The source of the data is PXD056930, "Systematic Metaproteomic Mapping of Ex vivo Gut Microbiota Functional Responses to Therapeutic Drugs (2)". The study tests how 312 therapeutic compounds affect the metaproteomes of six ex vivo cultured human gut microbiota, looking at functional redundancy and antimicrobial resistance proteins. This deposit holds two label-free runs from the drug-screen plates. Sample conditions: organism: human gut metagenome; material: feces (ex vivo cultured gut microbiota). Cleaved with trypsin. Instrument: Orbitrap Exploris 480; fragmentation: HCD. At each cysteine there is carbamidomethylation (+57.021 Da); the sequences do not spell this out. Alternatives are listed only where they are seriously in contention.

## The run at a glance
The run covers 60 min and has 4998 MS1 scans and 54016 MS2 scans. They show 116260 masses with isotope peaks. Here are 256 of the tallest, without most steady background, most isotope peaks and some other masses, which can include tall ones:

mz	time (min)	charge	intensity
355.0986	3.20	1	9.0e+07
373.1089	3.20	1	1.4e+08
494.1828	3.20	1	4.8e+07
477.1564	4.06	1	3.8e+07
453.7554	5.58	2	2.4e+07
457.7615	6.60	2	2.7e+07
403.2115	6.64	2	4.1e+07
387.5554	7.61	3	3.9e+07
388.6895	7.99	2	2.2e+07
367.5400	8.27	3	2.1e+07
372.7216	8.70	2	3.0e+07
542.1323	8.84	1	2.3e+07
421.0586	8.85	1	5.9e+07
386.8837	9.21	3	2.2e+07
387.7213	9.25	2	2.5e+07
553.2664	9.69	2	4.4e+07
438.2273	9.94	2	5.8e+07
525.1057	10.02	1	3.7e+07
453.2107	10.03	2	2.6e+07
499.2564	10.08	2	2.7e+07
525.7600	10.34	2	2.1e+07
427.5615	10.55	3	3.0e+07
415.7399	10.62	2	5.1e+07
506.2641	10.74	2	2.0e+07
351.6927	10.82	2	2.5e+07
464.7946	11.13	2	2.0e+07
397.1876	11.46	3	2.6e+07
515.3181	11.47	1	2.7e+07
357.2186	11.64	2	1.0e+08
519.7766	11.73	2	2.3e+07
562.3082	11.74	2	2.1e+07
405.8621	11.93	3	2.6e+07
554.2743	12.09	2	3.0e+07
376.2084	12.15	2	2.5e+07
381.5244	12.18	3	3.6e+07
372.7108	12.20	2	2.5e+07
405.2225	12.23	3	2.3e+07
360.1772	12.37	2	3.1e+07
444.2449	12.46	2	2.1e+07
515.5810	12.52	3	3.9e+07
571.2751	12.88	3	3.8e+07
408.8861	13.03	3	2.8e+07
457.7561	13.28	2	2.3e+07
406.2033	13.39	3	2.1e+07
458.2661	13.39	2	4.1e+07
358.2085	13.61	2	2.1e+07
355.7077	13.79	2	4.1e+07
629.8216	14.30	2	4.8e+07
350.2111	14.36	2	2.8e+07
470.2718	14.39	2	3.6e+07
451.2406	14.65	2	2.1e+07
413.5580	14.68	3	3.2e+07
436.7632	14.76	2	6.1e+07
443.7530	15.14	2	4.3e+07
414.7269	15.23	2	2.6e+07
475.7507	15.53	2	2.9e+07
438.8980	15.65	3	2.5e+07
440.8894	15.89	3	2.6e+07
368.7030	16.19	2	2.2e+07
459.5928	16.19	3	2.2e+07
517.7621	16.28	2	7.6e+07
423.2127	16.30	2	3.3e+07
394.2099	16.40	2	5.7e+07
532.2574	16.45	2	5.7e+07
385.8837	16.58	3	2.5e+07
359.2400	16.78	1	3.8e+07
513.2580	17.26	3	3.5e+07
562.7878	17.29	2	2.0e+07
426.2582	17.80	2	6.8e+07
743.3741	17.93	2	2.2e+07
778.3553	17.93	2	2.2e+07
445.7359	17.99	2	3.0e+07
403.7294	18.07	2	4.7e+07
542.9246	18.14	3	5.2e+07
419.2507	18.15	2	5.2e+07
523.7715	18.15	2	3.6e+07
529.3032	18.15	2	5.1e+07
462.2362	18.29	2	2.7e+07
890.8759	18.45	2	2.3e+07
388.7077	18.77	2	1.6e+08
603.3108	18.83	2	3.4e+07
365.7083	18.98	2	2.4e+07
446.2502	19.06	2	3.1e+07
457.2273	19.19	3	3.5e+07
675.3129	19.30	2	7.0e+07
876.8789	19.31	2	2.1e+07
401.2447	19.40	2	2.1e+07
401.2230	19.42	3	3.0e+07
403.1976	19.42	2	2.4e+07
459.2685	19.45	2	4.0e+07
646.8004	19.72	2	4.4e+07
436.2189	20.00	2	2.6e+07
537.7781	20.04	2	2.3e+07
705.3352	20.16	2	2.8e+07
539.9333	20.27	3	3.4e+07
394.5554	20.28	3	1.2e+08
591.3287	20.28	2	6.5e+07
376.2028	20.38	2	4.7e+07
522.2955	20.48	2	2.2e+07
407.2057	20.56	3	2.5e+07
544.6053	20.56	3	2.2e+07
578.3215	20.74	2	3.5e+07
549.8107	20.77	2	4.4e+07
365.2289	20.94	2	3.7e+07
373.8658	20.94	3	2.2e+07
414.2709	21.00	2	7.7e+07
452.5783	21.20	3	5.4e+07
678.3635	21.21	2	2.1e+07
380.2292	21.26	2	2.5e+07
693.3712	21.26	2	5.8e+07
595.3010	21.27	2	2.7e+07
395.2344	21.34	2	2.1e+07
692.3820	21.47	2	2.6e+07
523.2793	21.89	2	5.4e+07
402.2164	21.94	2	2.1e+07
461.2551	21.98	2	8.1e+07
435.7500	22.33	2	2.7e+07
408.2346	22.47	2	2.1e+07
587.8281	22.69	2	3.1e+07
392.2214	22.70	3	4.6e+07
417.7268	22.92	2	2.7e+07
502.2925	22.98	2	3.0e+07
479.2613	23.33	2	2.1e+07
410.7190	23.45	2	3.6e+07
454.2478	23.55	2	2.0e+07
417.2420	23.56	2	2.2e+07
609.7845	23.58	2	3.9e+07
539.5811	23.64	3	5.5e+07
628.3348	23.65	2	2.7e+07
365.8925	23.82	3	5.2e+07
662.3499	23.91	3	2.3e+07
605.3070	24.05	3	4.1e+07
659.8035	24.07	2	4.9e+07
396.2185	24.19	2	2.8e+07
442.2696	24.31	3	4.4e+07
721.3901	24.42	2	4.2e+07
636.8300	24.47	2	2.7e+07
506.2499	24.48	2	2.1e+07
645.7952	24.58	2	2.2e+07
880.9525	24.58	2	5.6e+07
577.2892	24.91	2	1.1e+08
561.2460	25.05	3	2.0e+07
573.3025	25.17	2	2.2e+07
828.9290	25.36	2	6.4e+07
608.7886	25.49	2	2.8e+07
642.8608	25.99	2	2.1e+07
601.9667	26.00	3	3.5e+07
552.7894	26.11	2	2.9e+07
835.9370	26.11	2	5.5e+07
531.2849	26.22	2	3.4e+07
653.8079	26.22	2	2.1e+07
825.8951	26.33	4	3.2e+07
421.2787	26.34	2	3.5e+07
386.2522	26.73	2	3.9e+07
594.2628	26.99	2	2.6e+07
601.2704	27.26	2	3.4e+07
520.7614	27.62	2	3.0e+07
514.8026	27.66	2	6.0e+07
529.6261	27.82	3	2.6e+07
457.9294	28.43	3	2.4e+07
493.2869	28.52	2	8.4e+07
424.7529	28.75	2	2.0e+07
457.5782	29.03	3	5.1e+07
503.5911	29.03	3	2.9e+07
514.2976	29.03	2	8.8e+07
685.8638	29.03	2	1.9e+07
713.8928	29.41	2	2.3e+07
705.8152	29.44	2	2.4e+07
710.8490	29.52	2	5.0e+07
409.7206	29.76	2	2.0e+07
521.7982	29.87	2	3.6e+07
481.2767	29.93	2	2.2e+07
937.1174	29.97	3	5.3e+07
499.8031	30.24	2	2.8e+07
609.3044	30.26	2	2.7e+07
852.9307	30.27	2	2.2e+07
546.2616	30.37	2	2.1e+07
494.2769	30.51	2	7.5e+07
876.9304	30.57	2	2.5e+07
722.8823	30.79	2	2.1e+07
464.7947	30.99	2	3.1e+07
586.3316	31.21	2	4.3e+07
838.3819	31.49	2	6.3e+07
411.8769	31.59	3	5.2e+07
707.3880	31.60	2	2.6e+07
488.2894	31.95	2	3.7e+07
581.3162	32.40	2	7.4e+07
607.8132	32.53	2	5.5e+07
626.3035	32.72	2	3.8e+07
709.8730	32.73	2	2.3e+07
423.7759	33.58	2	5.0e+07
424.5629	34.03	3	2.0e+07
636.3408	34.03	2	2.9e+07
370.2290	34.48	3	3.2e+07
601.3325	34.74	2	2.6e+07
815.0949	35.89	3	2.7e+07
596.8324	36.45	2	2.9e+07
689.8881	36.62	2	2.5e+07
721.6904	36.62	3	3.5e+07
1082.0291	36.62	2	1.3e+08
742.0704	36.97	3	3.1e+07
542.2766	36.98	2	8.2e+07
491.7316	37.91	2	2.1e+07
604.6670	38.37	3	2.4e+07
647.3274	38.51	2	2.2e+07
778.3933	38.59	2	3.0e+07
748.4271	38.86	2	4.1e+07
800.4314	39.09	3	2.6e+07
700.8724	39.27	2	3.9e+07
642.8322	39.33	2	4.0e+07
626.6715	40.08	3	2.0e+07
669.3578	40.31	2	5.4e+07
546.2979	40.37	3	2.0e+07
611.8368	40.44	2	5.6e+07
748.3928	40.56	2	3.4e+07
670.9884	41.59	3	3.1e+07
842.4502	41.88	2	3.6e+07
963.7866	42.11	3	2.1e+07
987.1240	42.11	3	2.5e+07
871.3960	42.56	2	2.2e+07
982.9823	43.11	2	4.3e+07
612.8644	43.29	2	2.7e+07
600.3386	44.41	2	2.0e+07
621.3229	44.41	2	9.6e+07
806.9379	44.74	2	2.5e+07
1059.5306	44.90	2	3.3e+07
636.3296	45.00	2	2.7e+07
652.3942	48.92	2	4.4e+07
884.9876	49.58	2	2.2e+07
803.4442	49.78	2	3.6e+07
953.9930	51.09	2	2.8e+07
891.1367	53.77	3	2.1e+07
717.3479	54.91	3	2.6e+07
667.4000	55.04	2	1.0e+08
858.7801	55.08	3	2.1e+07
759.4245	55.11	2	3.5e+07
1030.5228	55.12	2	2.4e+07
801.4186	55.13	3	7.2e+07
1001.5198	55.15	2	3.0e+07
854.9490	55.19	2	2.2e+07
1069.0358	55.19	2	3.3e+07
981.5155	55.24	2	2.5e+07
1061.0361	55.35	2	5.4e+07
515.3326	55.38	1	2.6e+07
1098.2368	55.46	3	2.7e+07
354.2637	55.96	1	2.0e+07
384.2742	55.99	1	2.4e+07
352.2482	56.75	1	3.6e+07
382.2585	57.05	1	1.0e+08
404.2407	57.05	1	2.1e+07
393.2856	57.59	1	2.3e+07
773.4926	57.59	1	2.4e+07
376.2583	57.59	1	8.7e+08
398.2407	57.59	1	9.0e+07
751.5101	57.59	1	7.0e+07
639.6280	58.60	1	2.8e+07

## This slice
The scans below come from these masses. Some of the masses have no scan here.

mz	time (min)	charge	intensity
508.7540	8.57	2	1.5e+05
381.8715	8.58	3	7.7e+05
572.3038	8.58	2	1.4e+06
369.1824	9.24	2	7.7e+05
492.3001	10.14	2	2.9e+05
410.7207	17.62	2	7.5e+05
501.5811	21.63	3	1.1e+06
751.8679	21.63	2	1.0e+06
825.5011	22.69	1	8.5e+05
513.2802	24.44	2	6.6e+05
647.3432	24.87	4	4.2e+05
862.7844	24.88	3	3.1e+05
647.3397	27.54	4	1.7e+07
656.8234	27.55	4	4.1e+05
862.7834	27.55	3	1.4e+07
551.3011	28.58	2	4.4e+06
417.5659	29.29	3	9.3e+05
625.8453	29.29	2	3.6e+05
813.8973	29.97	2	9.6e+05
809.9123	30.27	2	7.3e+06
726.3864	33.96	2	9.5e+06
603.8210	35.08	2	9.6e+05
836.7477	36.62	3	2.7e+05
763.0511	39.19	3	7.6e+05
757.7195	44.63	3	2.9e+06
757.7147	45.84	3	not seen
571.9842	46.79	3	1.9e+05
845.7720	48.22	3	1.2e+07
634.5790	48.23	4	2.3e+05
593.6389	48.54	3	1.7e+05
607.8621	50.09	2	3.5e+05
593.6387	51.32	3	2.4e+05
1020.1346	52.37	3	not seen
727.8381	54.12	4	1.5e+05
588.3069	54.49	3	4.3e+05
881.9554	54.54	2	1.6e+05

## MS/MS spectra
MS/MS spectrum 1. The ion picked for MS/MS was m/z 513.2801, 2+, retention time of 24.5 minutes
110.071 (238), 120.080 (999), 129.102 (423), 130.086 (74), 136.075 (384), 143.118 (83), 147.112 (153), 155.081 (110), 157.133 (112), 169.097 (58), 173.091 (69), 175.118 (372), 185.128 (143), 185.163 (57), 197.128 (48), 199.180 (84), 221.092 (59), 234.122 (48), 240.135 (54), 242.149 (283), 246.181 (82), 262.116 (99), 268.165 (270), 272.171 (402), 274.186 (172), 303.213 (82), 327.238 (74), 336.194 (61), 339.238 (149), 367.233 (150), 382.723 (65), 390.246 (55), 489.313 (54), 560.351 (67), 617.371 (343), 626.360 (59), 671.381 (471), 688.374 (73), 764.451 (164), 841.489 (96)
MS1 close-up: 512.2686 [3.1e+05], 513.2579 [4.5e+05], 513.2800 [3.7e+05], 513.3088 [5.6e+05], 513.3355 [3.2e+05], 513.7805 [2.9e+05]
Marked peaks: 120.08: imm. F | 175.12: y(1) | 234.12: a(3) | 262.12: b(3) | 303.21: y(2) | 382.72: y(7)²⁺ | 390.25: y(3) | 489.31: y(4) | 560.35: y(5) | 617.37: y(6)
Match: GGFFGAVSKR (99%)

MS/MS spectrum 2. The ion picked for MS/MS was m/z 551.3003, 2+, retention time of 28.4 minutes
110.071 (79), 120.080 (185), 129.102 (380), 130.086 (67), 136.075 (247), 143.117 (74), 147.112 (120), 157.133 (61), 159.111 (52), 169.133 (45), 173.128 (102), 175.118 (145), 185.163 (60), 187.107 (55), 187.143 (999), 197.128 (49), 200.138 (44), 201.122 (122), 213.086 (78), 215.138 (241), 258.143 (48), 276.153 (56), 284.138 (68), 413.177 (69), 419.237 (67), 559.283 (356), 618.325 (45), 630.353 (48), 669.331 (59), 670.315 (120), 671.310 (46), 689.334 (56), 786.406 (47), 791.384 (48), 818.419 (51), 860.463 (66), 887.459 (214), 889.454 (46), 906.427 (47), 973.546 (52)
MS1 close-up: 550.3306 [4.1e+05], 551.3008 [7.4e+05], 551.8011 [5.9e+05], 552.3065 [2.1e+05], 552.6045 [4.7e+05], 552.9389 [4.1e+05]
Marked peaks: 129.10: y(1)-H2O | 130.09: y(1)-NH3 | 147.11: y(1) | 173.13: int(TV-CO) | 187.14: a(2) | 197.13: b(2)-H2O | 201.12: int(TV) | 215.14: b(2) | 258.14: y(2)-H2O | 276.15: y(2) | 284.14: int(PW) | 413.18: int(PWE) | 559.28: y(4) | 669.33: y(5)-H2O | 670.32: y(5)-NH3 | 786.41: y(6) | 887.46: y(7)
Match: TLTVQPWEK (99%)

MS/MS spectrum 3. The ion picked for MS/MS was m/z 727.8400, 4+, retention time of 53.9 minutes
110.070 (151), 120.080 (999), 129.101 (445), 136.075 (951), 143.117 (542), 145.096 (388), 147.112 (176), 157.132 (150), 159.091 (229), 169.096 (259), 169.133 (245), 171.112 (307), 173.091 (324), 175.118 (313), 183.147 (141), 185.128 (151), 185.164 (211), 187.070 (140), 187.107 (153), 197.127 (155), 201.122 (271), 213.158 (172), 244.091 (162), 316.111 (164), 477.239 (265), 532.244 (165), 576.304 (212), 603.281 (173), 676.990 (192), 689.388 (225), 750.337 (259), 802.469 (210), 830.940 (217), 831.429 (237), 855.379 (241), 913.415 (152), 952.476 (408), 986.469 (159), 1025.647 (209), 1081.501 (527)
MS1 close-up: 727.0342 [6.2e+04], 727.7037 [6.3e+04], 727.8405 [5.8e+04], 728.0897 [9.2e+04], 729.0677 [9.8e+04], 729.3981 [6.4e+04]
Marked peaks: no ion series assigned
Match: no confident match

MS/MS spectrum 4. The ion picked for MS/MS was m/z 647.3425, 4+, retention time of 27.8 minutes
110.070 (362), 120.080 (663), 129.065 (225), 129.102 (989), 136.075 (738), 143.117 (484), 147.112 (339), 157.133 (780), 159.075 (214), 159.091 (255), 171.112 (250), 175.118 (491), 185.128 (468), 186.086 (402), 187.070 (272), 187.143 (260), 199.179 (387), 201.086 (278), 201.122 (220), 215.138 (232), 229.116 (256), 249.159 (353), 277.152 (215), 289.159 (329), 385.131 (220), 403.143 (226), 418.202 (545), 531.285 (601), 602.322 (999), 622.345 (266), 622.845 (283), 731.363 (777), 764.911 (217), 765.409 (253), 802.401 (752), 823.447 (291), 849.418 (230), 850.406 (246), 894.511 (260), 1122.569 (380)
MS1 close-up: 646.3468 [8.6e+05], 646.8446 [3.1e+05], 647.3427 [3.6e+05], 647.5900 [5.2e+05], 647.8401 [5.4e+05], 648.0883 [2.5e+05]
Marked peaks: 175.12: y(1) | 186.09: int(GAG) | 289.16: y(2) | 418.20: y(3) | 531.29: y(4) | 602.32: y(5) | 622.35: b(11)²⁺ | 622.85: b(11)²⁺ M+1 | 731.36: y(6) | 764.91: b(14)²⁺ | 765.41: b(14)²⁺ M+1 | 802.40: y(7)
Match: KVEVTKENTTIIDGAGQAEAIENR (90%)

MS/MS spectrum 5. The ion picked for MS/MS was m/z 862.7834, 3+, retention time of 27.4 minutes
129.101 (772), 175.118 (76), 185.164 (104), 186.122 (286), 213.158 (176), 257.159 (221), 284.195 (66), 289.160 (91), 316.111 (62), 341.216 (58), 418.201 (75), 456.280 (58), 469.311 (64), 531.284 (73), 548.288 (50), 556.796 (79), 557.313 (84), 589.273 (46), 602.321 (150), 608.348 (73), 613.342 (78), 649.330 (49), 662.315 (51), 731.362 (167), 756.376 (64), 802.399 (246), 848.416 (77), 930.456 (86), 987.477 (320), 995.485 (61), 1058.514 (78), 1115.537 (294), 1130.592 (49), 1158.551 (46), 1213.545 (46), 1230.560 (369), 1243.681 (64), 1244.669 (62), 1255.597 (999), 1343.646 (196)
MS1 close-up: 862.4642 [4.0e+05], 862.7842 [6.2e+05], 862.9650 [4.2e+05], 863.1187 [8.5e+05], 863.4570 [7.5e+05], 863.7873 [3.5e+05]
Same neutral mass as scan 4, at another charge and at about the same time. Recurring here: scan 4's y(1), y(2), y(3), y(4), y(5), y(6) and y(7).
Marked peaks: 175.12: y(1) | 289.16: y(2) | 418.20: y(3) | 456.28: b(4) | 531.28: y(4) | 556.80: b(10)-H2O²⁺ | 602.32: y(5) | 613.34: b(11)-H2O²⁺ | 731.36: y(6) | 802.40: y(7) | 930.46: y(8) | 987.48: y(9) | 1058.51: y(10) | 1115.54: y(11) | 1130.59: b(10) | 1213.55: y(12)-NH3 | 1230.56: y(12) | 1243.68: b(11) | 1343.65: y(13)
Match: KVEVTKENTTIIDGAGQAEAIENR (99%)
Probably co-isolated: VLAGKPYFSVASGGGTGR, 2+, precursor 862.46. Ions: 213.16: b(2) | 284.20: b(3) | 341.22: b(4) | 469.31: b(5) | 662.32: y(8) | 848.42: y(10) | 995.49: y(11) | 1158.55: y(12) | 1255.60: y(13)

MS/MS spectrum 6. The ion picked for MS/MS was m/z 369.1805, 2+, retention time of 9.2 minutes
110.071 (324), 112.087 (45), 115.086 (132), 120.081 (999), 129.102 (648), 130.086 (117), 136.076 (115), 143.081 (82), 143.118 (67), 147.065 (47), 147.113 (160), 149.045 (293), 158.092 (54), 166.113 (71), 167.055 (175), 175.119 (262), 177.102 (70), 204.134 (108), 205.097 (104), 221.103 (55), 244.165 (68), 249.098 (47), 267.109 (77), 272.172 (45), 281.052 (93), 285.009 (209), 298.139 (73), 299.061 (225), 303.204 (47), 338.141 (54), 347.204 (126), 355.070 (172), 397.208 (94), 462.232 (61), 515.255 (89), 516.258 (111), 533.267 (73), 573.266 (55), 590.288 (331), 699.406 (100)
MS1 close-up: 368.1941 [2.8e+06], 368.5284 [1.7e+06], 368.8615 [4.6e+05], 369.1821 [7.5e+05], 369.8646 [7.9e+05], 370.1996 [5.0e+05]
Marked peaks: 112.09: imm. R-NH3 | 120.08: imm. F | 158.09: y(1)-NH3 | 175.12: y(1) | 177.10: a(2) | 205.10: b(2) | 347.20: y(3) | 462.23: y(4) | 515.26: y(5)-H2O | 533.27: y(5) | 573.27: y(6)-NH3 | 590.29: y(6)
Match: FGADTAR (99%)

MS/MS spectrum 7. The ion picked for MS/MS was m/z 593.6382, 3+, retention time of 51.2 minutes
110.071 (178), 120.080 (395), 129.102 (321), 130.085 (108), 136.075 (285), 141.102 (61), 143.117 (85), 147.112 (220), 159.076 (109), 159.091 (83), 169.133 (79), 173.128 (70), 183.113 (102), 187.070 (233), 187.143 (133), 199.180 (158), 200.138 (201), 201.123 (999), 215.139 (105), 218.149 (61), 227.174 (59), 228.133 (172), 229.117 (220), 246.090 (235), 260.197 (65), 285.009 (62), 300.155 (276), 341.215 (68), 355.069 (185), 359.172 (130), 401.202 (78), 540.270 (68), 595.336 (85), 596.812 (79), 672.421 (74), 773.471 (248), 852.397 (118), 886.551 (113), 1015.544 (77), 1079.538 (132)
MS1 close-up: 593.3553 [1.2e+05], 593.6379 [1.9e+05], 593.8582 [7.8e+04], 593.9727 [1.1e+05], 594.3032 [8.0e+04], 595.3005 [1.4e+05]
Marked peaks: 129.10: y(1)-H2O | 130.09: y(1)-NH3 | 147.11: y(1) | 201.12: a(2) | 229.12: b(2) | 341.22: int(NLL) | 359.17: int(LMN) | 540.27: y(9)²⁺ | 596.81: y(10)²⁺ | 852.40: y(7) | 1079.54: y(9)
Match: DLMNLLNLTEKEAM[+15.9949]K (90%)

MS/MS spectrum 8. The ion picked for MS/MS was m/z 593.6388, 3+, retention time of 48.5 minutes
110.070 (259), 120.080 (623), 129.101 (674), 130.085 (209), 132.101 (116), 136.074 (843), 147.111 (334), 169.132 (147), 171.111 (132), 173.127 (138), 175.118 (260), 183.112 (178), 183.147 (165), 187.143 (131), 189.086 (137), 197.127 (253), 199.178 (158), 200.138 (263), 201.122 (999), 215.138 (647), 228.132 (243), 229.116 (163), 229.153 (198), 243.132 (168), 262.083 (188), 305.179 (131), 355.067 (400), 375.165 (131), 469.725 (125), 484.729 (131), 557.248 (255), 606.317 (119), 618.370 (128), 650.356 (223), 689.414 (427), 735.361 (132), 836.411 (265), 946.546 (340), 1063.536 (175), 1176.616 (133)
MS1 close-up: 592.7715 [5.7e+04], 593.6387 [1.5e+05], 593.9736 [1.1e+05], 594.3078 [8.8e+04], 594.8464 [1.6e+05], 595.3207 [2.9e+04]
Marked peaks: 129.10: y(1)-H2O | 130.09: y(1)-NH3 | 147.11: y(1) | 201.12: a(2) | 229.12: b(2) | 375.17: int(LM[+15.9949]N) | 606.32: y(5) | 735.36: y(6) | 836.41: y(7) | 1063.54: y(9) | 1176.62: y(10)
Match: DLM[+15.9949]NLLNLTEKEAMK (99%)

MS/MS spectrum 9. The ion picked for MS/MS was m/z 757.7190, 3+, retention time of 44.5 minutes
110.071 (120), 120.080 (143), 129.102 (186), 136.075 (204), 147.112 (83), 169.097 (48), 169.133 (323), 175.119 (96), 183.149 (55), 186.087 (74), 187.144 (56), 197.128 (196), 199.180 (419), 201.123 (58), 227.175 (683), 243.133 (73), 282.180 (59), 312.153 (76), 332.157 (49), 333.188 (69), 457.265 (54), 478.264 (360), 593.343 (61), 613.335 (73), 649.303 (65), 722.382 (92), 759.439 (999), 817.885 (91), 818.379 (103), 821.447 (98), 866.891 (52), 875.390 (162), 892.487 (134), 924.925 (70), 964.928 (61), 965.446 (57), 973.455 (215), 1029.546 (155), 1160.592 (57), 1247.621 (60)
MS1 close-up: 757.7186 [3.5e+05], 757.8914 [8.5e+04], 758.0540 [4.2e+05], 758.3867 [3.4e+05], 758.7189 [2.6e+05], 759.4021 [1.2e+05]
Marked peaks: 110.07: imm. H | 120.08: imm. F | 169.13: int(VP-CO) | 175.12: y(1) | 197.13: int(VP) | 199.18: a(2) | 227.18: b(2) | 312.15: int(PVD) | 333.19: y(3) | 593.34: y(5) | 649.30: y(18)³⁺ | 722.38: y(6) | 817.89: y(15)²⁺ | 821.45: y(7) | 866.89: y(16)-NH3²⁺ | 875.39: y(16)²⁺ | 892.49: y(8) | 924.93: y(17)²⁺ | 964.93: y(18)-NH3²⁺ | 973.46: y(18)²⁺ | 1029.55: y(9) | 1160.59: y(10) | 1247.62: y(11)
Match: ILVPVDGSENSMHAVEFIASR (99%)

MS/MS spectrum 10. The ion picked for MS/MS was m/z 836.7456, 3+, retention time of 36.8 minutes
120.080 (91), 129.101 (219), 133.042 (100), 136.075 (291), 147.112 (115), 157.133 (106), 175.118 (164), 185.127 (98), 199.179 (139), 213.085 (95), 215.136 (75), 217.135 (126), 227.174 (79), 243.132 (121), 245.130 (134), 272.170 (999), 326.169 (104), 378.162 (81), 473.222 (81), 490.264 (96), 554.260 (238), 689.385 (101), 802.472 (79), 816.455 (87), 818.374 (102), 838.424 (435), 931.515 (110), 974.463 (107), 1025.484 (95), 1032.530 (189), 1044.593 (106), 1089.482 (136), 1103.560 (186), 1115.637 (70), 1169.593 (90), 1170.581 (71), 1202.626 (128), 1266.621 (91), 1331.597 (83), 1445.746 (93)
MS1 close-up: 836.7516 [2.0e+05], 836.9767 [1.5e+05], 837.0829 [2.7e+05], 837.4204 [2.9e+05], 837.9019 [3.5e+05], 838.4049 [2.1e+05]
Marked peaks: 133.04: imm. C(cam) | 157.13: a(2) | 175.12: y(1) | 185.13: b(2) | 272.17: y(2) | 326.17: int(IDP) | 1169.59: y(11)
Match: IACDLVDEGHKTPAEAVAMIDPR (60%); alternatively another sequence or form (40%)

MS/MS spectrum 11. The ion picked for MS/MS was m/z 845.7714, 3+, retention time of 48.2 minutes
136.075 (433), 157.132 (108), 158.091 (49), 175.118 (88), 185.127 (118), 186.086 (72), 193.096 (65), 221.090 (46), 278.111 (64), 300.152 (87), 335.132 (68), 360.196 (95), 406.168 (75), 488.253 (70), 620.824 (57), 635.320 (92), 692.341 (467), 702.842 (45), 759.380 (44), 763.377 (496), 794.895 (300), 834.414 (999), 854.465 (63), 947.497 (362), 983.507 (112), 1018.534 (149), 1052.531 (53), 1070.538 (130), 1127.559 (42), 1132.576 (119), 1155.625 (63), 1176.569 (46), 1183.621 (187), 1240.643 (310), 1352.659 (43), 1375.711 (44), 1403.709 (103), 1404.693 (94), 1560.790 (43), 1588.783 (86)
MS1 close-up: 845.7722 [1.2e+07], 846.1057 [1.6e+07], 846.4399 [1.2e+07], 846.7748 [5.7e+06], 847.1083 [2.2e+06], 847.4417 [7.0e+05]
Marked peaks: 136.08: imm. Y | 157.13: a(2) | 158.09: y(1)-NH3 | 175.12: y(1) | 185.13: b(2) | 186.09: int(NA) | 193.10: int(GY-CO) | 221.09: int(GY) | 278.11: int(YN) | 300.15: b(3) | 335.13: int(GYN) | 360.20: y(3) | 406.17: int(GYNA) | 488.25: y(4) | 620.82: b(12)²⁺ | 635.32: y(5) | 692.34: y(6) | 759.38: b(14)²⁺ | 763.38: y(7) | 794.90: b(15)²⁺ | 834.41: y(8) | 854.47: b(8) | 947.50: y(9) | 983.51: b(9) | 1018.53: y(10) | 1052.53: b(10)-H2O | 1070.54: b(10) | 1132.58: y(11) | 1155.63: a(11) | 1183.62: b(11) | 1240.64: b(12) | 1352.66: y(13) | 1375.71: a(13) | 1403.71: b(13) | 1560.79: a(15) | 1588.78: b(15)
Match: LADIGRVEESLGYNAIAAGFQGQR (99%)

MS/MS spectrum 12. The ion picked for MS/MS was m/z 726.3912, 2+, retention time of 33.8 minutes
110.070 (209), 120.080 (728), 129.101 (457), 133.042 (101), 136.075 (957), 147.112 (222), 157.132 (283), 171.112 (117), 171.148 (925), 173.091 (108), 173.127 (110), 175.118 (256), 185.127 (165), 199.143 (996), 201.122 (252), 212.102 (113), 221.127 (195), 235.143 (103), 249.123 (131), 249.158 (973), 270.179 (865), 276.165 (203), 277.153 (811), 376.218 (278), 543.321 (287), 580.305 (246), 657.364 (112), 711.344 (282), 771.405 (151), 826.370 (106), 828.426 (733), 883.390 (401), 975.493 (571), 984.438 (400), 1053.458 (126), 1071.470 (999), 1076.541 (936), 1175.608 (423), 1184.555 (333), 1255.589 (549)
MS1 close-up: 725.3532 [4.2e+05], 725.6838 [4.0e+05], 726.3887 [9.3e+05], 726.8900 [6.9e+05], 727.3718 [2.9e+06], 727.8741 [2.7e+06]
Marked peaks: 120.08: imm. F | 136.08: imm. Y | 171.11: int(AV) | 173.13: int(VT-CO) | 175.12: y(1) | 201.12: int(VT) | 212.10: int(NP) | 221.13: int(TF-CO) | 249.12: int(TF) | 249.16: a(2) | 276.17: y(2) | 277.15: b(2) | 376.22: b(3) | 543.32: y(5) | 657.36: y(6) | 771.41: y(7) | 828.43: y(8) | 975.49: y(9) | 1076.54: y(10) | 1175.61: y(11)
Match: LYVTFGNNPAVTR (90%)

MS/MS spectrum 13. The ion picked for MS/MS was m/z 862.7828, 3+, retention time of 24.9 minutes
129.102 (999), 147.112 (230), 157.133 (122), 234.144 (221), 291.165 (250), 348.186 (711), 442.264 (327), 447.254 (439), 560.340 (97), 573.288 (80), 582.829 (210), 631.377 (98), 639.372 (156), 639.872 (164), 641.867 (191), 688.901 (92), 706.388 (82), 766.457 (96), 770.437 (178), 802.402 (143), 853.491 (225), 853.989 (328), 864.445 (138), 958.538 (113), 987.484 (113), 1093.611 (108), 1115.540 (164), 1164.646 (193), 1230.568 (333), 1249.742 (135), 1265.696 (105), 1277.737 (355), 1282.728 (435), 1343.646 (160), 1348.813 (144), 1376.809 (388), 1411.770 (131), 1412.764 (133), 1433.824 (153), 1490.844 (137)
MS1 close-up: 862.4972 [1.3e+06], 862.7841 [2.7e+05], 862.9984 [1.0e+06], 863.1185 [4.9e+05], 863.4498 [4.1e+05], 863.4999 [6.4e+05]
The same precursor as scan 5, but 3 min earlier. The peaks in common include scan 5's y(7), y(9), y(11), y(12) and y(13).
Marked peaks: 802.40: y(7) | 987.48: y(9) | 1115.54: y(11) | 1230.57: y(12) | 1343.65: y(13)
Match: KVEVTKENTTIIDGAGQAEAIENR (60%); alternatively another sequence or form (40%)
Probably co-isolated: ALKEPARPMVAIVGGSK, 2+, precursor 862.50. Ions: 147.11: y(1) | 234.14: y(2) | 291.17: y(3) | 348.19: y(4) | 442.26: b(4) | 447.25: y(5) | 560.34: y(6) | 631.38: y(7) | 766.46: b(7) | 958.54: y(10) | 1093.61: b(10) | 1164.65: b(11) | 1277.74: b(12) | 1282.73: y(13) | 1376.81: b(13) | 1411.77: y(14) | 1433.82: b(14) | 1490.84: b(15)

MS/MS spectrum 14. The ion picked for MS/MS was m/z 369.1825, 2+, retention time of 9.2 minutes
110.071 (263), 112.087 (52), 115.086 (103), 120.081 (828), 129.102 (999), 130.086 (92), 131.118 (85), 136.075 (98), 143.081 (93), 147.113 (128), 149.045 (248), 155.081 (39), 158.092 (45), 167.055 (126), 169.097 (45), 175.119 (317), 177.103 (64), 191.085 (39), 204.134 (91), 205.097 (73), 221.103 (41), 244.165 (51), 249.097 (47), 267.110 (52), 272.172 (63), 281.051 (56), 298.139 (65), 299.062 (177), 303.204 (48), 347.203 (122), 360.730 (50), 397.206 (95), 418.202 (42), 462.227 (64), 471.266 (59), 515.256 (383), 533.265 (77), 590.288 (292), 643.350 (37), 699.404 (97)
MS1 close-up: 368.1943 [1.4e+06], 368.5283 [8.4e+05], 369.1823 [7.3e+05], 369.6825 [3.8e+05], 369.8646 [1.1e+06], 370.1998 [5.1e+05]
Same precursor as scan 6 and at about the same time. The peaks in common include scan 6's b(2), y(1), y(3), y(4), y(5) and y(6).
Marked peaks: 112.09: imm. R-NH3 | 120.08: imm. F | 158.09: y(1)-NH3 | 175.12: y(1) | 177.10: a(2) | 205.10: b(2) | 347.20: y(3) | 462.23: y(4) | 515.26: y(5)-H2O | 533.27: y(5) | 590.29: y(6)
Match: FGADTAR (99%)

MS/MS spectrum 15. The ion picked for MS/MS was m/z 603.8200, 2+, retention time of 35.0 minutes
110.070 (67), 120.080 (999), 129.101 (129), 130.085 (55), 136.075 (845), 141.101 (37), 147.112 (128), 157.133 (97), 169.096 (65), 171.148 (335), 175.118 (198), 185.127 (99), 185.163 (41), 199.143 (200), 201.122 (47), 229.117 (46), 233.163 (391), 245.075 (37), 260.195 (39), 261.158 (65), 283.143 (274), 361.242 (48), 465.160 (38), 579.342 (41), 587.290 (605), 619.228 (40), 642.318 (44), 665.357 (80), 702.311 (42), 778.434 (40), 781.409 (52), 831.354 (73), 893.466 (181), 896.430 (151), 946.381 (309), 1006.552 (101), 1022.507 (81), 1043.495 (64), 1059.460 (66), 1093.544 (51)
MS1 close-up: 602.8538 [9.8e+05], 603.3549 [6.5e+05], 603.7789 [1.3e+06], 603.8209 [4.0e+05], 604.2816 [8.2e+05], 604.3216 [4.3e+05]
Marked peaks: 136.08: imm. Y | 157.13: a(2) | 175.12: y(1) | 185.13: b(2) | 665.36: y(5) | 778.43: y(6) | 893.47: y(7) | 1022.51: y(8) | 1093.54: y(9)
Match: LAEDIYVLDR (95%)

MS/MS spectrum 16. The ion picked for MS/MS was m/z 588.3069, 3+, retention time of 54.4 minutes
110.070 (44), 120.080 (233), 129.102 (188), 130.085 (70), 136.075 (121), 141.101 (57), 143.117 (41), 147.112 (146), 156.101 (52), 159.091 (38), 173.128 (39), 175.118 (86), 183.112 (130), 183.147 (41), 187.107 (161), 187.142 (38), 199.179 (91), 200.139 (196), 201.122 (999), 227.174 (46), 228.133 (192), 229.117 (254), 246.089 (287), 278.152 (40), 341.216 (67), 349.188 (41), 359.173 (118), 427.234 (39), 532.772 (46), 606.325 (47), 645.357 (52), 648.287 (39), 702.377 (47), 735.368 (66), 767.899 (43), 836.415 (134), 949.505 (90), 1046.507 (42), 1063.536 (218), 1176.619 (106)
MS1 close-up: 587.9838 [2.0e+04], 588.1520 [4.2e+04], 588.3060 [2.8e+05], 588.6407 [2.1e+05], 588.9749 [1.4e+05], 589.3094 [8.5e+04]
Relative to scan 7, this peptide measures about 15.99 Da lighter. The peaks in common include that scan's b(2) and y(1). Moved by the same mass: scan 7's y(7) to 836.42, y(9) to 1063.54.
Marked peaks: 129.10: y(1)-H2O | 130.09: y(1)-NH3 | 147.11: y(1) | 199.18: int(LL-CO) | 200.14: int(NL-CO) | 201.12: a(2) | 227.17: int(LL) | 228.13: int(NL) | 229.12: b(2) | 246.09: int(MN) | 278.15: y(2) | 341.22: int(NLL) | 349.19: y(3) | 359.17: int(LMN) | 606.33: y(5) | 645.36: y(11)²⁺ | 702.38: y(12)²⁺ | 735.37: y(6) | 767.90: y(13)²⁺ | 836.42: y(7) | 949.51: y(8) | 1046.51: y(9)-NH3 | 1063.54: y(9) | 1176.62: y(10)
Match: DLMNLLNLTEKEAMK (99%)

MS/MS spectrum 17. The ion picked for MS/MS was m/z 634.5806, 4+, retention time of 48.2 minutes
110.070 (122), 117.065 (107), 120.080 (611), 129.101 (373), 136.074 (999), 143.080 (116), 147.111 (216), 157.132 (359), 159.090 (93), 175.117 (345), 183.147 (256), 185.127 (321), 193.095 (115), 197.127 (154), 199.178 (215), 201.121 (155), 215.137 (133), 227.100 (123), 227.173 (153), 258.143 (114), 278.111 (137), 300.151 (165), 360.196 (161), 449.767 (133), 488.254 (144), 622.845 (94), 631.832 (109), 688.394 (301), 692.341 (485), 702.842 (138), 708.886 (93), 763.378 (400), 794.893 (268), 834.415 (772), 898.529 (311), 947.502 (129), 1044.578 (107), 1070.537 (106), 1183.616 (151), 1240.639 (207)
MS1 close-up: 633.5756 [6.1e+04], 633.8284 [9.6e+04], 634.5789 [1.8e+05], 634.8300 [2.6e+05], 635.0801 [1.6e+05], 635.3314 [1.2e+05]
The same neutral mass as scan 11, in a different charge state and at about the same time. Shared peaks include scan 11's b(15)²⁺, y(1), y(3), y(4), y(6), y(7), y(8) and y(9).
Marked peaks: 120.08: imm. F | 136.07: imm. Y | 143.08: int(AA) | 157.13: a(2) | 175.12: y(1) | 185.13: b(2) | 201.12: int(SL) | 258.14: int(SLG) | 278.11: int(YN) | 300.15: b(3) | 360.20: y(3) | 488.25: y(4) | 692.34: y(6) | 763.38: y(7) | 794.89: b(15)²⁺ | 834.42: y(8) | 947.50: y(9) | 1070.54: b(10) | 1183.62: b(11) | 1240.64: b(12)
Match: LADIGRVEESLGYNAIAAGFQGQR (99%)

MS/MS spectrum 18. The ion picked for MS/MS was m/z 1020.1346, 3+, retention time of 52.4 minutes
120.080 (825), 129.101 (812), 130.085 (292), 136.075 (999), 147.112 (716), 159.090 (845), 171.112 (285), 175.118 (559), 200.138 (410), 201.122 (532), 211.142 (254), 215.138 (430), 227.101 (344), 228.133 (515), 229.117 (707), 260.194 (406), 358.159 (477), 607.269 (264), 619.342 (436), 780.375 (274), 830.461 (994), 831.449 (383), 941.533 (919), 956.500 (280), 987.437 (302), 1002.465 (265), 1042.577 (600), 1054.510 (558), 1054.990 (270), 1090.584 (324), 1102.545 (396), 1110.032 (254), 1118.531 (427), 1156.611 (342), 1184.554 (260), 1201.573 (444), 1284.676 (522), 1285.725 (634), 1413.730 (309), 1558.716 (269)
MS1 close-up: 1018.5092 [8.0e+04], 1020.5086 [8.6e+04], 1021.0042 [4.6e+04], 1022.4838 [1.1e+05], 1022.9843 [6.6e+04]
Marked peaks: 120.08: imm. F | 129.10: y(1)-H2O | 130.09: y(1)-NH3 | 147.11: y(1) | 159.09: imm. W | 201.12: a(2) | 229.12: b(2) | 260.19: y(2) | 358.16: b(3) | 830.46: y(8) | 1054.51: y(19)²⁺ | 1118.53: y(20)²⁺ | 1413.73: y(13)
Match: IDEWMM[+15.9949]QGMTEFEGHEFIPVTASDLK selected as M+1 (50%); alternatively IDEWM[+15.9949]MQGMTEFEGHEFIPVTASDLK selected as M+1 (35%)

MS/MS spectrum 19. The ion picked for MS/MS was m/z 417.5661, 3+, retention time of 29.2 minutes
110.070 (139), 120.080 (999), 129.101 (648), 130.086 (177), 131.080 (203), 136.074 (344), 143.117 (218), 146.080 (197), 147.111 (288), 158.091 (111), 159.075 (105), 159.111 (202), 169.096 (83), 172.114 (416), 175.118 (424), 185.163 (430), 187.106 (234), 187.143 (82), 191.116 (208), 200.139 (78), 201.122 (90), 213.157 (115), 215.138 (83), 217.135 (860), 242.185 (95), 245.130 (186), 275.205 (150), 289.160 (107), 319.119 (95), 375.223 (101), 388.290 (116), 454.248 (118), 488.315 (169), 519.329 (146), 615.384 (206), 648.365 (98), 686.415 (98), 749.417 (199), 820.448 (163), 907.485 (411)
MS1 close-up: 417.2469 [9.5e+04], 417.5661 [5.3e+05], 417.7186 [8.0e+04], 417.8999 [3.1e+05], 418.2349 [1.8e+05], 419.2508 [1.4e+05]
Marked peaks: 129.10: y(1)-H2O | 130.09: y(1)-NH3 | 147.11: y(1) | 217.14: a(2) | 245.13: b(2) | 275.21: y(2) | 388.29: y(3) | 454.25: y(8)²⁺ | 519.33: y(4) | 648.37: y(5) | 749.42: y(6) | 820.45: y(7) | 907.49: y(8)
Match: MLVSATEMLKK (99%)

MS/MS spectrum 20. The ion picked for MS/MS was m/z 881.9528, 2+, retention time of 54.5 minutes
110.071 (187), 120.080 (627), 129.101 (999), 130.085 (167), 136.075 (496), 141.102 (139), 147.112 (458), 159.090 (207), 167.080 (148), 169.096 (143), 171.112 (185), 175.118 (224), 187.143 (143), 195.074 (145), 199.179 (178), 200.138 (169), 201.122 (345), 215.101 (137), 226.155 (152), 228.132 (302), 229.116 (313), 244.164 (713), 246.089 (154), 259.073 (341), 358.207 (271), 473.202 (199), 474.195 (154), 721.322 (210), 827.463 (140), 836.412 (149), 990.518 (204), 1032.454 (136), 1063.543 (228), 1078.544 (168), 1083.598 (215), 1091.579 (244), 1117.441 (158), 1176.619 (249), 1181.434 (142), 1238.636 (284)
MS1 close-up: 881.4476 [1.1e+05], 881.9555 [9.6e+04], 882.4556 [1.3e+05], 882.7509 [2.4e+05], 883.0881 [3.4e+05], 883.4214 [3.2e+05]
Same neutral mass as scan 16, in a different charge state and at about the same time. Shared peaks include scan 16's b(2), y(1), y(7), y(9) and y(10).
Marked peaks: 129.10: y(1)-H2O | 130.09: y(1)-NH3 | 147.11: y(1) | 201.12: a(2) | 229.12: b(2) | 474.20: b(4) | 836.41: y(7) | 1063.54: y(9) | 1176.62: y(10)
Match: DLMNLLNLTEKEAMK (90%)

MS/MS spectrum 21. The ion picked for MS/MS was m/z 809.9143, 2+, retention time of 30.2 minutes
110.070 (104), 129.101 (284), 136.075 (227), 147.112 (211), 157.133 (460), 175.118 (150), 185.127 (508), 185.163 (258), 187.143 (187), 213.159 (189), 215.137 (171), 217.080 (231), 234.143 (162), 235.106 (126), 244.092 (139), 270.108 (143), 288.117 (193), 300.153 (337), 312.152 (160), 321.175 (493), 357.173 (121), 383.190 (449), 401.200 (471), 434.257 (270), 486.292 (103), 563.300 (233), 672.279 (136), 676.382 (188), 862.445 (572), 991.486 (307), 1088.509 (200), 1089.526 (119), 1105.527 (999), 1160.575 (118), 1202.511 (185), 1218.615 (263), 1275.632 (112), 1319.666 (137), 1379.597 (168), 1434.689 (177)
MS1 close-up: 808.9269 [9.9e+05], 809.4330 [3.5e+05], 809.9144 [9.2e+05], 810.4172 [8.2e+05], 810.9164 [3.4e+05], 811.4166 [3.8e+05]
Marked peaks: 129.10: y(1)-H2O | 147.11: y(1) | 157.13: a(2) | 185.13: b(2) | 187.14: int(TI-CO) | 215.14: int(TI) | 217.08: int(DT) | 234.14: y(2) | 244.09: int(NE) | 270.11: int(ADT-H2O) | 288.12: int(ADT) | 300.15: b(3) | 321.18: y(3) | 357.17: int(INE) | 383.19: b(4)-H2O | 401.20: b(4) | 434.26: y(4) | 563.30: y(5) | 676.38: y(6) | 862.45: y(8) | 991.49: y(9) | 1088.51: y(10)-NH3 | 1105.53: y(10) | 1218.62: y(11) | 1319.67: y(12) | 1434.69: y(13)
Match: IADTINEGEIEISSK (99%)

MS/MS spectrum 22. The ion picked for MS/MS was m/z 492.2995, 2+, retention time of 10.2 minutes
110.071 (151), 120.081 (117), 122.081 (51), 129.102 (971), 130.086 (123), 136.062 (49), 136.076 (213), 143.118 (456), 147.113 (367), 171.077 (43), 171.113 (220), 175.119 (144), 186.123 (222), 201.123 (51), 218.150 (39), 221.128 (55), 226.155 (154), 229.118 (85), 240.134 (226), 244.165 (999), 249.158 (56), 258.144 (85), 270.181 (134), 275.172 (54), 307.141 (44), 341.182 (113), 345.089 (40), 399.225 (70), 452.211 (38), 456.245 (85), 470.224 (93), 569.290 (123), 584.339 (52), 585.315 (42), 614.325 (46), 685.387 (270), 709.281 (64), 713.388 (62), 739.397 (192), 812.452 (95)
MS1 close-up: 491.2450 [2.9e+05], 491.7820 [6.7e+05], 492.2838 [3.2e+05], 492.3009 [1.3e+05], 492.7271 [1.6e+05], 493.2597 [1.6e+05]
Marked peaks: 129.10: y(1)-H2O | 130.09: y(1)-NH3 | 143.12: a(2) | 147.11: y(1) | 171.11: b(2) | 201.12: y(2)-NH3 | 218.15: y(2) | 258.14: y(3)-NH3 | 275.17: y(3) | 685.39: y(7)
Match: IGKPVVDGAK (95%)
Probably co-isolated: GIVEKPDPK, 2+, precursor 491.78. Ions: 244.17: y(2) | 270.18: b(3) | 399.23: b(4) | 456.25: y(4) | 584.34: y(5) | 739.40: b(7) | 812.45: y(7)

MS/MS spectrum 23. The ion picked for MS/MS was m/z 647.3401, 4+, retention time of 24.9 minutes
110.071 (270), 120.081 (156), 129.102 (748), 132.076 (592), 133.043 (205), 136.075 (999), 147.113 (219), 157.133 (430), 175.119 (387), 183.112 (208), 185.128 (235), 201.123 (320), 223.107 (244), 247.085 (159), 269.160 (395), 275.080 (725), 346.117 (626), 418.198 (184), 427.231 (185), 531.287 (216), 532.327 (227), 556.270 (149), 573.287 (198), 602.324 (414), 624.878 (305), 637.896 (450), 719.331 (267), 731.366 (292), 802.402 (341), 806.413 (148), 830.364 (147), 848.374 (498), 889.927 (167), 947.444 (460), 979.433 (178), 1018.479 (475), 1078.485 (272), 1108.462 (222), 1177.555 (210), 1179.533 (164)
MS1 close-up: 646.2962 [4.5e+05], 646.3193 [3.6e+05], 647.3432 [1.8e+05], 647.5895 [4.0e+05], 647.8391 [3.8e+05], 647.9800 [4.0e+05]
Same neutral mass as scan 5, at another charge, but 2 min earlier. The peaks in common include scan 5's y(1), y(4), y(5), y(6) and y(7).
Marked peaks: 175.12: y(1) | 531.29: y(4) | 602.32: y(5) | 731.37: y(6) | 802.40: y(7)
Match: KVEVTKENTTIIDGAGQAEAIENR (90%)

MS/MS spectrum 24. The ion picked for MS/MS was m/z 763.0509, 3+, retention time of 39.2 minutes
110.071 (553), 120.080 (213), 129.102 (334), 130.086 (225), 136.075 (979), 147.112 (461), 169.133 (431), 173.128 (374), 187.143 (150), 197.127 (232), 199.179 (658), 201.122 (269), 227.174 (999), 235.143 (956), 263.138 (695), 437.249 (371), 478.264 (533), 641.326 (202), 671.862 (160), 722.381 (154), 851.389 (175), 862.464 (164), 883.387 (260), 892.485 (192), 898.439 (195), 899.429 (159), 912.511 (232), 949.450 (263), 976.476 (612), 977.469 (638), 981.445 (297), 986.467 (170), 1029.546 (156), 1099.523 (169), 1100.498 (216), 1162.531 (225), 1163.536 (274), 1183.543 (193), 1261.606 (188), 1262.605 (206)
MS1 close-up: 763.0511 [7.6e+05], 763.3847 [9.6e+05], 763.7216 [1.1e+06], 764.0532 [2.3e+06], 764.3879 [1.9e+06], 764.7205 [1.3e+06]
Against scan 9, this peptide measures about 16.00 Da heavier. Recurring here: scan 9's b(2), y(6), y(8) and y(9). Shifted by that mass, divided by the ion's charge: that scan's y(16)²⁺ to 883.39, y(18)²⁺ to 981.45.
Marked peaks: 110.07: imm. H | 120.08: imm. F | 199.18: a(2) | 227.17: b(2) | 722.38: y(6) | 851.39: y(16)-CH4SO²⁺ | 883.39: y(16)²⁺ | 892.49: y(8) | 949.45: y(18)-CH4SO²⁺ | 981.45: y(18)²⁺ | 1029.55: y(9)
Match: ILVPVDGSENSM[+15.9949]HAVEFIASR (90%)

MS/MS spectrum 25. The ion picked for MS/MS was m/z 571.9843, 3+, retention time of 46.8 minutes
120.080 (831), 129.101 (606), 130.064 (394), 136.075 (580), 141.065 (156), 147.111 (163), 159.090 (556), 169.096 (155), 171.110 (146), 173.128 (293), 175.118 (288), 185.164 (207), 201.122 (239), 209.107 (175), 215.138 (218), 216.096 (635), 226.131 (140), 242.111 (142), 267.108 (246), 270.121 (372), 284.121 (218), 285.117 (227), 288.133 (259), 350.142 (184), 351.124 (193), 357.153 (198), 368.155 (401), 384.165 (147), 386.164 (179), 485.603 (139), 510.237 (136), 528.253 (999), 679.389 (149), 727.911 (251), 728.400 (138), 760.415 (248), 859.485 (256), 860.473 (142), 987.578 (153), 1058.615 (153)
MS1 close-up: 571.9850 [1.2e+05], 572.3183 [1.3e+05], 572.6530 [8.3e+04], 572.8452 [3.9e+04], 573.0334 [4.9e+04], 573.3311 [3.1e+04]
Marked peaks: 141.07: b(2)-H2O | 175.12: y(1) | 242.11: b(3)-H2O | 679.39: y(12)²⁺ | 727.91: y(13)²⁺ | 760.42: y(6) | 859.49: y(7) | 987.58: y(8) | 1058.62: y(9)
Match: GTTPADIAKVEETLLR (90%)

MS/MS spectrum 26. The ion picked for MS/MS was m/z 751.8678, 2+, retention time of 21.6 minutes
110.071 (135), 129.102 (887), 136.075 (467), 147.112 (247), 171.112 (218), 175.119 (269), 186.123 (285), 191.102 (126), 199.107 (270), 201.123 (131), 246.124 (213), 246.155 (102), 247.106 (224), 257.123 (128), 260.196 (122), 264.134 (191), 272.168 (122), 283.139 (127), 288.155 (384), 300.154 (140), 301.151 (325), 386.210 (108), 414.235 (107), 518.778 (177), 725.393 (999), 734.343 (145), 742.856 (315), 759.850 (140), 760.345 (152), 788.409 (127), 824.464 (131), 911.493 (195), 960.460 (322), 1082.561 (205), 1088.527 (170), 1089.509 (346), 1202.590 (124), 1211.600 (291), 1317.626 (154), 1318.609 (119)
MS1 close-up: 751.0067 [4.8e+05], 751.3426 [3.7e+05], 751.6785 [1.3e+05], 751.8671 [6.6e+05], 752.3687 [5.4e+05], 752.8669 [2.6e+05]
Marked peaks: 136.08: imm. Y | 175.12: y(1) | 264.13: a(2) | 272.17: y(2) | 283.14: int(NSV-H2O) | 301.15: int(NSV) | 386.21: y(3) | 725.39: y(6) | 742.86: precursor-H2O²⁺ | 824.46: y(7) | 911.49: y(8) | 1082.56: y(10) | 1211.60: y(11)
Match: QYEGNSVPLENPR (99%)

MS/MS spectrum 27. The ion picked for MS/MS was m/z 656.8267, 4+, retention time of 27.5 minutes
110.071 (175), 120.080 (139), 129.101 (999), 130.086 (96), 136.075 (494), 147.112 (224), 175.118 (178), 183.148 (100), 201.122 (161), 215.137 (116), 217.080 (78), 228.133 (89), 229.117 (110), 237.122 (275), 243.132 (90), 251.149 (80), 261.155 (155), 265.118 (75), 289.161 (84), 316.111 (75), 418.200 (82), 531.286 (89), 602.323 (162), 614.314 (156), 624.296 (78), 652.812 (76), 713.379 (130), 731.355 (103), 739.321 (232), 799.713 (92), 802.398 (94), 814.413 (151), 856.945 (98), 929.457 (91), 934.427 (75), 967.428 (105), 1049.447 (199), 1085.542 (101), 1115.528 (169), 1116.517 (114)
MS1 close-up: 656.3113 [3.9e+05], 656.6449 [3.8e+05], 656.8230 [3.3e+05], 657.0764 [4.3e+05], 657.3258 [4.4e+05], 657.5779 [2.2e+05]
Marked peaks: 175.12: y(1) | 289.16: y(2) | 418.20: y(3) | 531.29: y(4) | 602.32: y(5) | 731.36: y(6) | 739.32: y(14)-NH3²⁺ | 799.71: y(22)³⁺ | 802.40: y(7) | 1115.53: y(11)
Match: KVEVTKENTTIIDGAGQAEAIENR plus a calcium ion in place of two protons (+37.947 Da), site not determined (40%); alternatively another sequence or form (60%)

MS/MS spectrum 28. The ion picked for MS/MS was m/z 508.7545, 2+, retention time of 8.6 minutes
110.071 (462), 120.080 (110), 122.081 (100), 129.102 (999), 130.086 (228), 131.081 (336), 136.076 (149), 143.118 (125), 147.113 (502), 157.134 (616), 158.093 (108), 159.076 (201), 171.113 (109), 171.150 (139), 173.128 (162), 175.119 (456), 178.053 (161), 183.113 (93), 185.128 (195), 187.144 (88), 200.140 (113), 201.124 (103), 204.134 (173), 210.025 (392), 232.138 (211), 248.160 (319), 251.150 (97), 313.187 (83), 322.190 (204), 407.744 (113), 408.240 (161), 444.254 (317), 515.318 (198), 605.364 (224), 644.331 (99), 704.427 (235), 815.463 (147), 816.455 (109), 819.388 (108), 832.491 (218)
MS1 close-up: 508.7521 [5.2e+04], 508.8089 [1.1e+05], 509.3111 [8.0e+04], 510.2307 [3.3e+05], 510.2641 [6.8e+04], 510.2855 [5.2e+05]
Marked peaks: 129.10: y(1)-H2O | 130.09: y(1)-NH3 | 131.08: a(2) | 147.11: y(1) | 159.08: b(2) | 204.13: y(2) | 515.32: y(5)
Match: SANNDPTIGK (75%); alternatively another sequence or form (25%)

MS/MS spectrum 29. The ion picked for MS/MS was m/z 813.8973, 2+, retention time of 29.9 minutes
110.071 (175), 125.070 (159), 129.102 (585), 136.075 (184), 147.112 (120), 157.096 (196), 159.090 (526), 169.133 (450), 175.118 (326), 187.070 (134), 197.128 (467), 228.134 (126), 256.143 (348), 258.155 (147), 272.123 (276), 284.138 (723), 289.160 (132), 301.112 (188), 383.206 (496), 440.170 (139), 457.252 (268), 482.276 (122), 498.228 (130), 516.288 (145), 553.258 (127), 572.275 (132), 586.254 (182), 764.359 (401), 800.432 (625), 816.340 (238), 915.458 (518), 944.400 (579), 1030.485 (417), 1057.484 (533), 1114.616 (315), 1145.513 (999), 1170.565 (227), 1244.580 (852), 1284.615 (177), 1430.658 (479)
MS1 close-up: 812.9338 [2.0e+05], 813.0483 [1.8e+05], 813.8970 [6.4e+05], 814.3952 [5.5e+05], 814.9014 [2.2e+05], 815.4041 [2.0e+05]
Marked peaks: 159.09: imm. W | 169.13: a(2) | 175.12: y(1) | 197.13: b(2) | 228.13: int(QV) | 256.14: int(PW-CO) | 284.14: int(PW) | 289.16: y(2) | 301.11: int(N[+0.9840]GQ) | 383.21: b(3) | 482.28: b(4) | 516.29: y(4) | 764.36: y(13)²⁺ | 800.43: y(7) | 915.46: y(8) | 1030.49: y(9) | 1145.51: y(10) | 1244.58: y(11) | 1430.66: y(12)
Match: VPWVDDN[+0.9840]GQVQVNR (99%)

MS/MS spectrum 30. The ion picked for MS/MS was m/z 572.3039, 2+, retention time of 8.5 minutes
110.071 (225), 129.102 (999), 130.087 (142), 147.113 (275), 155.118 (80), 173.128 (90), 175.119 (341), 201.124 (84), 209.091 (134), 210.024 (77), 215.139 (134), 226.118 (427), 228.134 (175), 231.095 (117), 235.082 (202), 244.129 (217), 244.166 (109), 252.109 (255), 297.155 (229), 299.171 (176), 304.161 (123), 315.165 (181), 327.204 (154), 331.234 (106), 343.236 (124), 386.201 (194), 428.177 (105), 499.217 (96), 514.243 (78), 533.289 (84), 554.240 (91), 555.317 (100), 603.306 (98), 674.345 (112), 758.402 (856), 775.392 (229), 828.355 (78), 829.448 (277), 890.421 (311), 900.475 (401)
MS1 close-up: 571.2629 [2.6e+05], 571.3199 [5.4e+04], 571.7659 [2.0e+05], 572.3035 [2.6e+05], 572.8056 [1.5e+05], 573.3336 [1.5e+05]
Marked peaks: 129.10: y(1)-H2O | 130.09: y(1)-NH3 | 147.11: y(1) | 226.12: b(2)-H2O | 244.13: b(2) | 297.16: b(3)-H2O | 315.17: b(3) | 331.23: y(3) | 386.20: b(4) | 428.18: int(PQSD) | 499.22: int(PQSDA) | 533.29: y(5) | 758.40: y(7) | 829.45: y(8) | 900.48: y(9)
Match: DKAAPQSDALK (99%)

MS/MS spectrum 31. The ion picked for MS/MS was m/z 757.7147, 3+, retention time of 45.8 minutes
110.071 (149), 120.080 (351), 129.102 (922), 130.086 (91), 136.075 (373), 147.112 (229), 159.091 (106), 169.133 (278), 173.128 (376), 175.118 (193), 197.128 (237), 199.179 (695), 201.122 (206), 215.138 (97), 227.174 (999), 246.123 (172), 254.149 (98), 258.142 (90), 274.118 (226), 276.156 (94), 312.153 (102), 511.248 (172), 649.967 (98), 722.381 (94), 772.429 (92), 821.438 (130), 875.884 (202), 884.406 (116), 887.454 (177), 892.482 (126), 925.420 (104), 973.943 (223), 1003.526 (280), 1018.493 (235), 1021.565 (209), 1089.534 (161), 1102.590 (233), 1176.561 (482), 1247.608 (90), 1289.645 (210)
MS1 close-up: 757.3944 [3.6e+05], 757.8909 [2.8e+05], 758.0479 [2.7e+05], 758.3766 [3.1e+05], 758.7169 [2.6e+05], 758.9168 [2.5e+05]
Same precursor as scan 9. Shared peaks include scan 9's b(2), y(1), y(6), y(7), y(8) and y(11).
Marked peaks: 110.07: imm. H | 120.08: imm. F | 175.12: y(1) | 199.18: a(2) | 227.17: b(2) | 312.15: int(PVD) | 722.38: y(6) | 821.44: y(7) | 892.48: y(8) | 1247.61: y(11)
Match: ILVPVDGSENSMHAVEFIASR (90%)

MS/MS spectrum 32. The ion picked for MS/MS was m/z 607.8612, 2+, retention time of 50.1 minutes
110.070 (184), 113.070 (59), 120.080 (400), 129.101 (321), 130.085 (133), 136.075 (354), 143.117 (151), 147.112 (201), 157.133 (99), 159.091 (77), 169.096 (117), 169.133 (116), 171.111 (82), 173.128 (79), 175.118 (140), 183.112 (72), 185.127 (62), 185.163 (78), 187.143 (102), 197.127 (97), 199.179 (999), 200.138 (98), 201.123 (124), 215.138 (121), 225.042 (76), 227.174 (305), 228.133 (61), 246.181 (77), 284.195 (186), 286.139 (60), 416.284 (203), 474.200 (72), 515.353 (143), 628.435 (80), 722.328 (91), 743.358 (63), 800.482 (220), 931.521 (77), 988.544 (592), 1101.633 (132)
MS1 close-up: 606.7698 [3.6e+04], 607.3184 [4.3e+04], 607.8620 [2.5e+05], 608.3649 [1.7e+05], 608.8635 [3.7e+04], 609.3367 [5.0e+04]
Marked peaks: 129.10: y(1)-H2O | 130.09: y(1)-NH3 | 143.12: int(LG-CO) | 147.11: y(1) | 171.11: int(LG) | 199.18: a(2) | 227.17: b(2) | 246.18: y(2) | 284.20: b(3) | 286.14: int(GDI) | 416.28: y(4) | 515.35: y(5) | 628.44: y(6) | 800.48: y(8) | 931.52: y(9) | 988.54: y(10) | 1101.63: y(11)
Match: ILGMGDIVGLVK (99%)

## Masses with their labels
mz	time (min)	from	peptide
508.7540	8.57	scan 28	SANNDPTIGK (uncertain)
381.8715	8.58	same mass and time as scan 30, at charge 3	DKAAPQSDALK
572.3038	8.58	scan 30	DKAAPQSDALK
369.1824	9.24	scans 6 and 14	FGADTAR
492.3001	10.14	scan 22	IGKPVVDGAK
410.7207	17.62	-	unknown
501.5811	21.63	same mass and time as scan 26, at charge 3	QYEGNSVPLENPR
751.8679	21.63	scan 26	QYEGNSVPLENPR
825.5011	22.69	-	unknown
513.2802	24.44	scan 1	GGFFGAVSKR
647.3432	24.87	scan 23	KVEVTKENTTIIDGAGQAEAIENR
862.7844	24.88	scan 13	KVEVTKENTTIIDGAGQAEAIENR (uncertain)
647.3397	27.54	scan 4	KVEVTKENTTIIDGAGQAEAIENR
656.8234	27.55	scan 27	KVEVTKENTTIIDGAGQAEAIENR and a calcium ion in place of two protons (+37.947 Da), position not fixed by the fragments (only a guess)
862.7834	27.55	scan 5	KVEVTKENTTIIDGAGQAEAIENR
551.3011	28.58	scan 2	TLTVQPWEK
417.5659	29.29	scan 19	MLVSATEMLKK
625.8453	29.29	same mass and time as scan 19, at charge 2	MLVSATEMLKK
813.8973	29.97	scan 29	VPWVDDN[+0.9840]GQVQVNR
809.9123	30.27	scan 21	IADTINEGEIEISSK
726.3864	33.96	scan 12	LYVTFGNNPAVTR
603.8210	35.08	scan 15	LAEDIYVLDR
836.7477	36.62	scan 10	IACDLVDEGHKTPAEAVAMIDPR (uncertain)
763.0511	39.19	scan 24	ILVPVDGSENSM[+15.9949]HAVEFIASR
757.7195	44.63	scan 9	ILVPVDGSENSMHAVEFIASR
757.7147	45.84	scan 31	ILVPVDGSENSMHAVEFIASR
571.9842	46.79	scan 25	GTTPADIAKVEETLLR
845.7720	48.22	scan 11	LADIGRVEESLGYNAIAAGFQGQR
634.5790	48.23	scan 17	LADIGRVEESLGYNAIAAGFQGQR
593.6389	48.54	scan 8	DLM[+15.9949]NLLNLTEKEAMK
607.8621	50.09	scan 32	ILGMGDIVGLVK
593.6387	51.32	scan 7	DLMNLLNLTEKEAM[+15.9949]K
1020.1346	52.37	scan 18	IDEWMM[+15.9949]QGMTEFEGHEFIPVTASDLK selected as M+1 (site uncertain)
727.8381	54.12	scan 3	unknown
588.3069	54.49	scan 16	DLMNLLNLTEKEAMK
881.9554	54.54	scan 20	DLMNLLNLTEKEAMK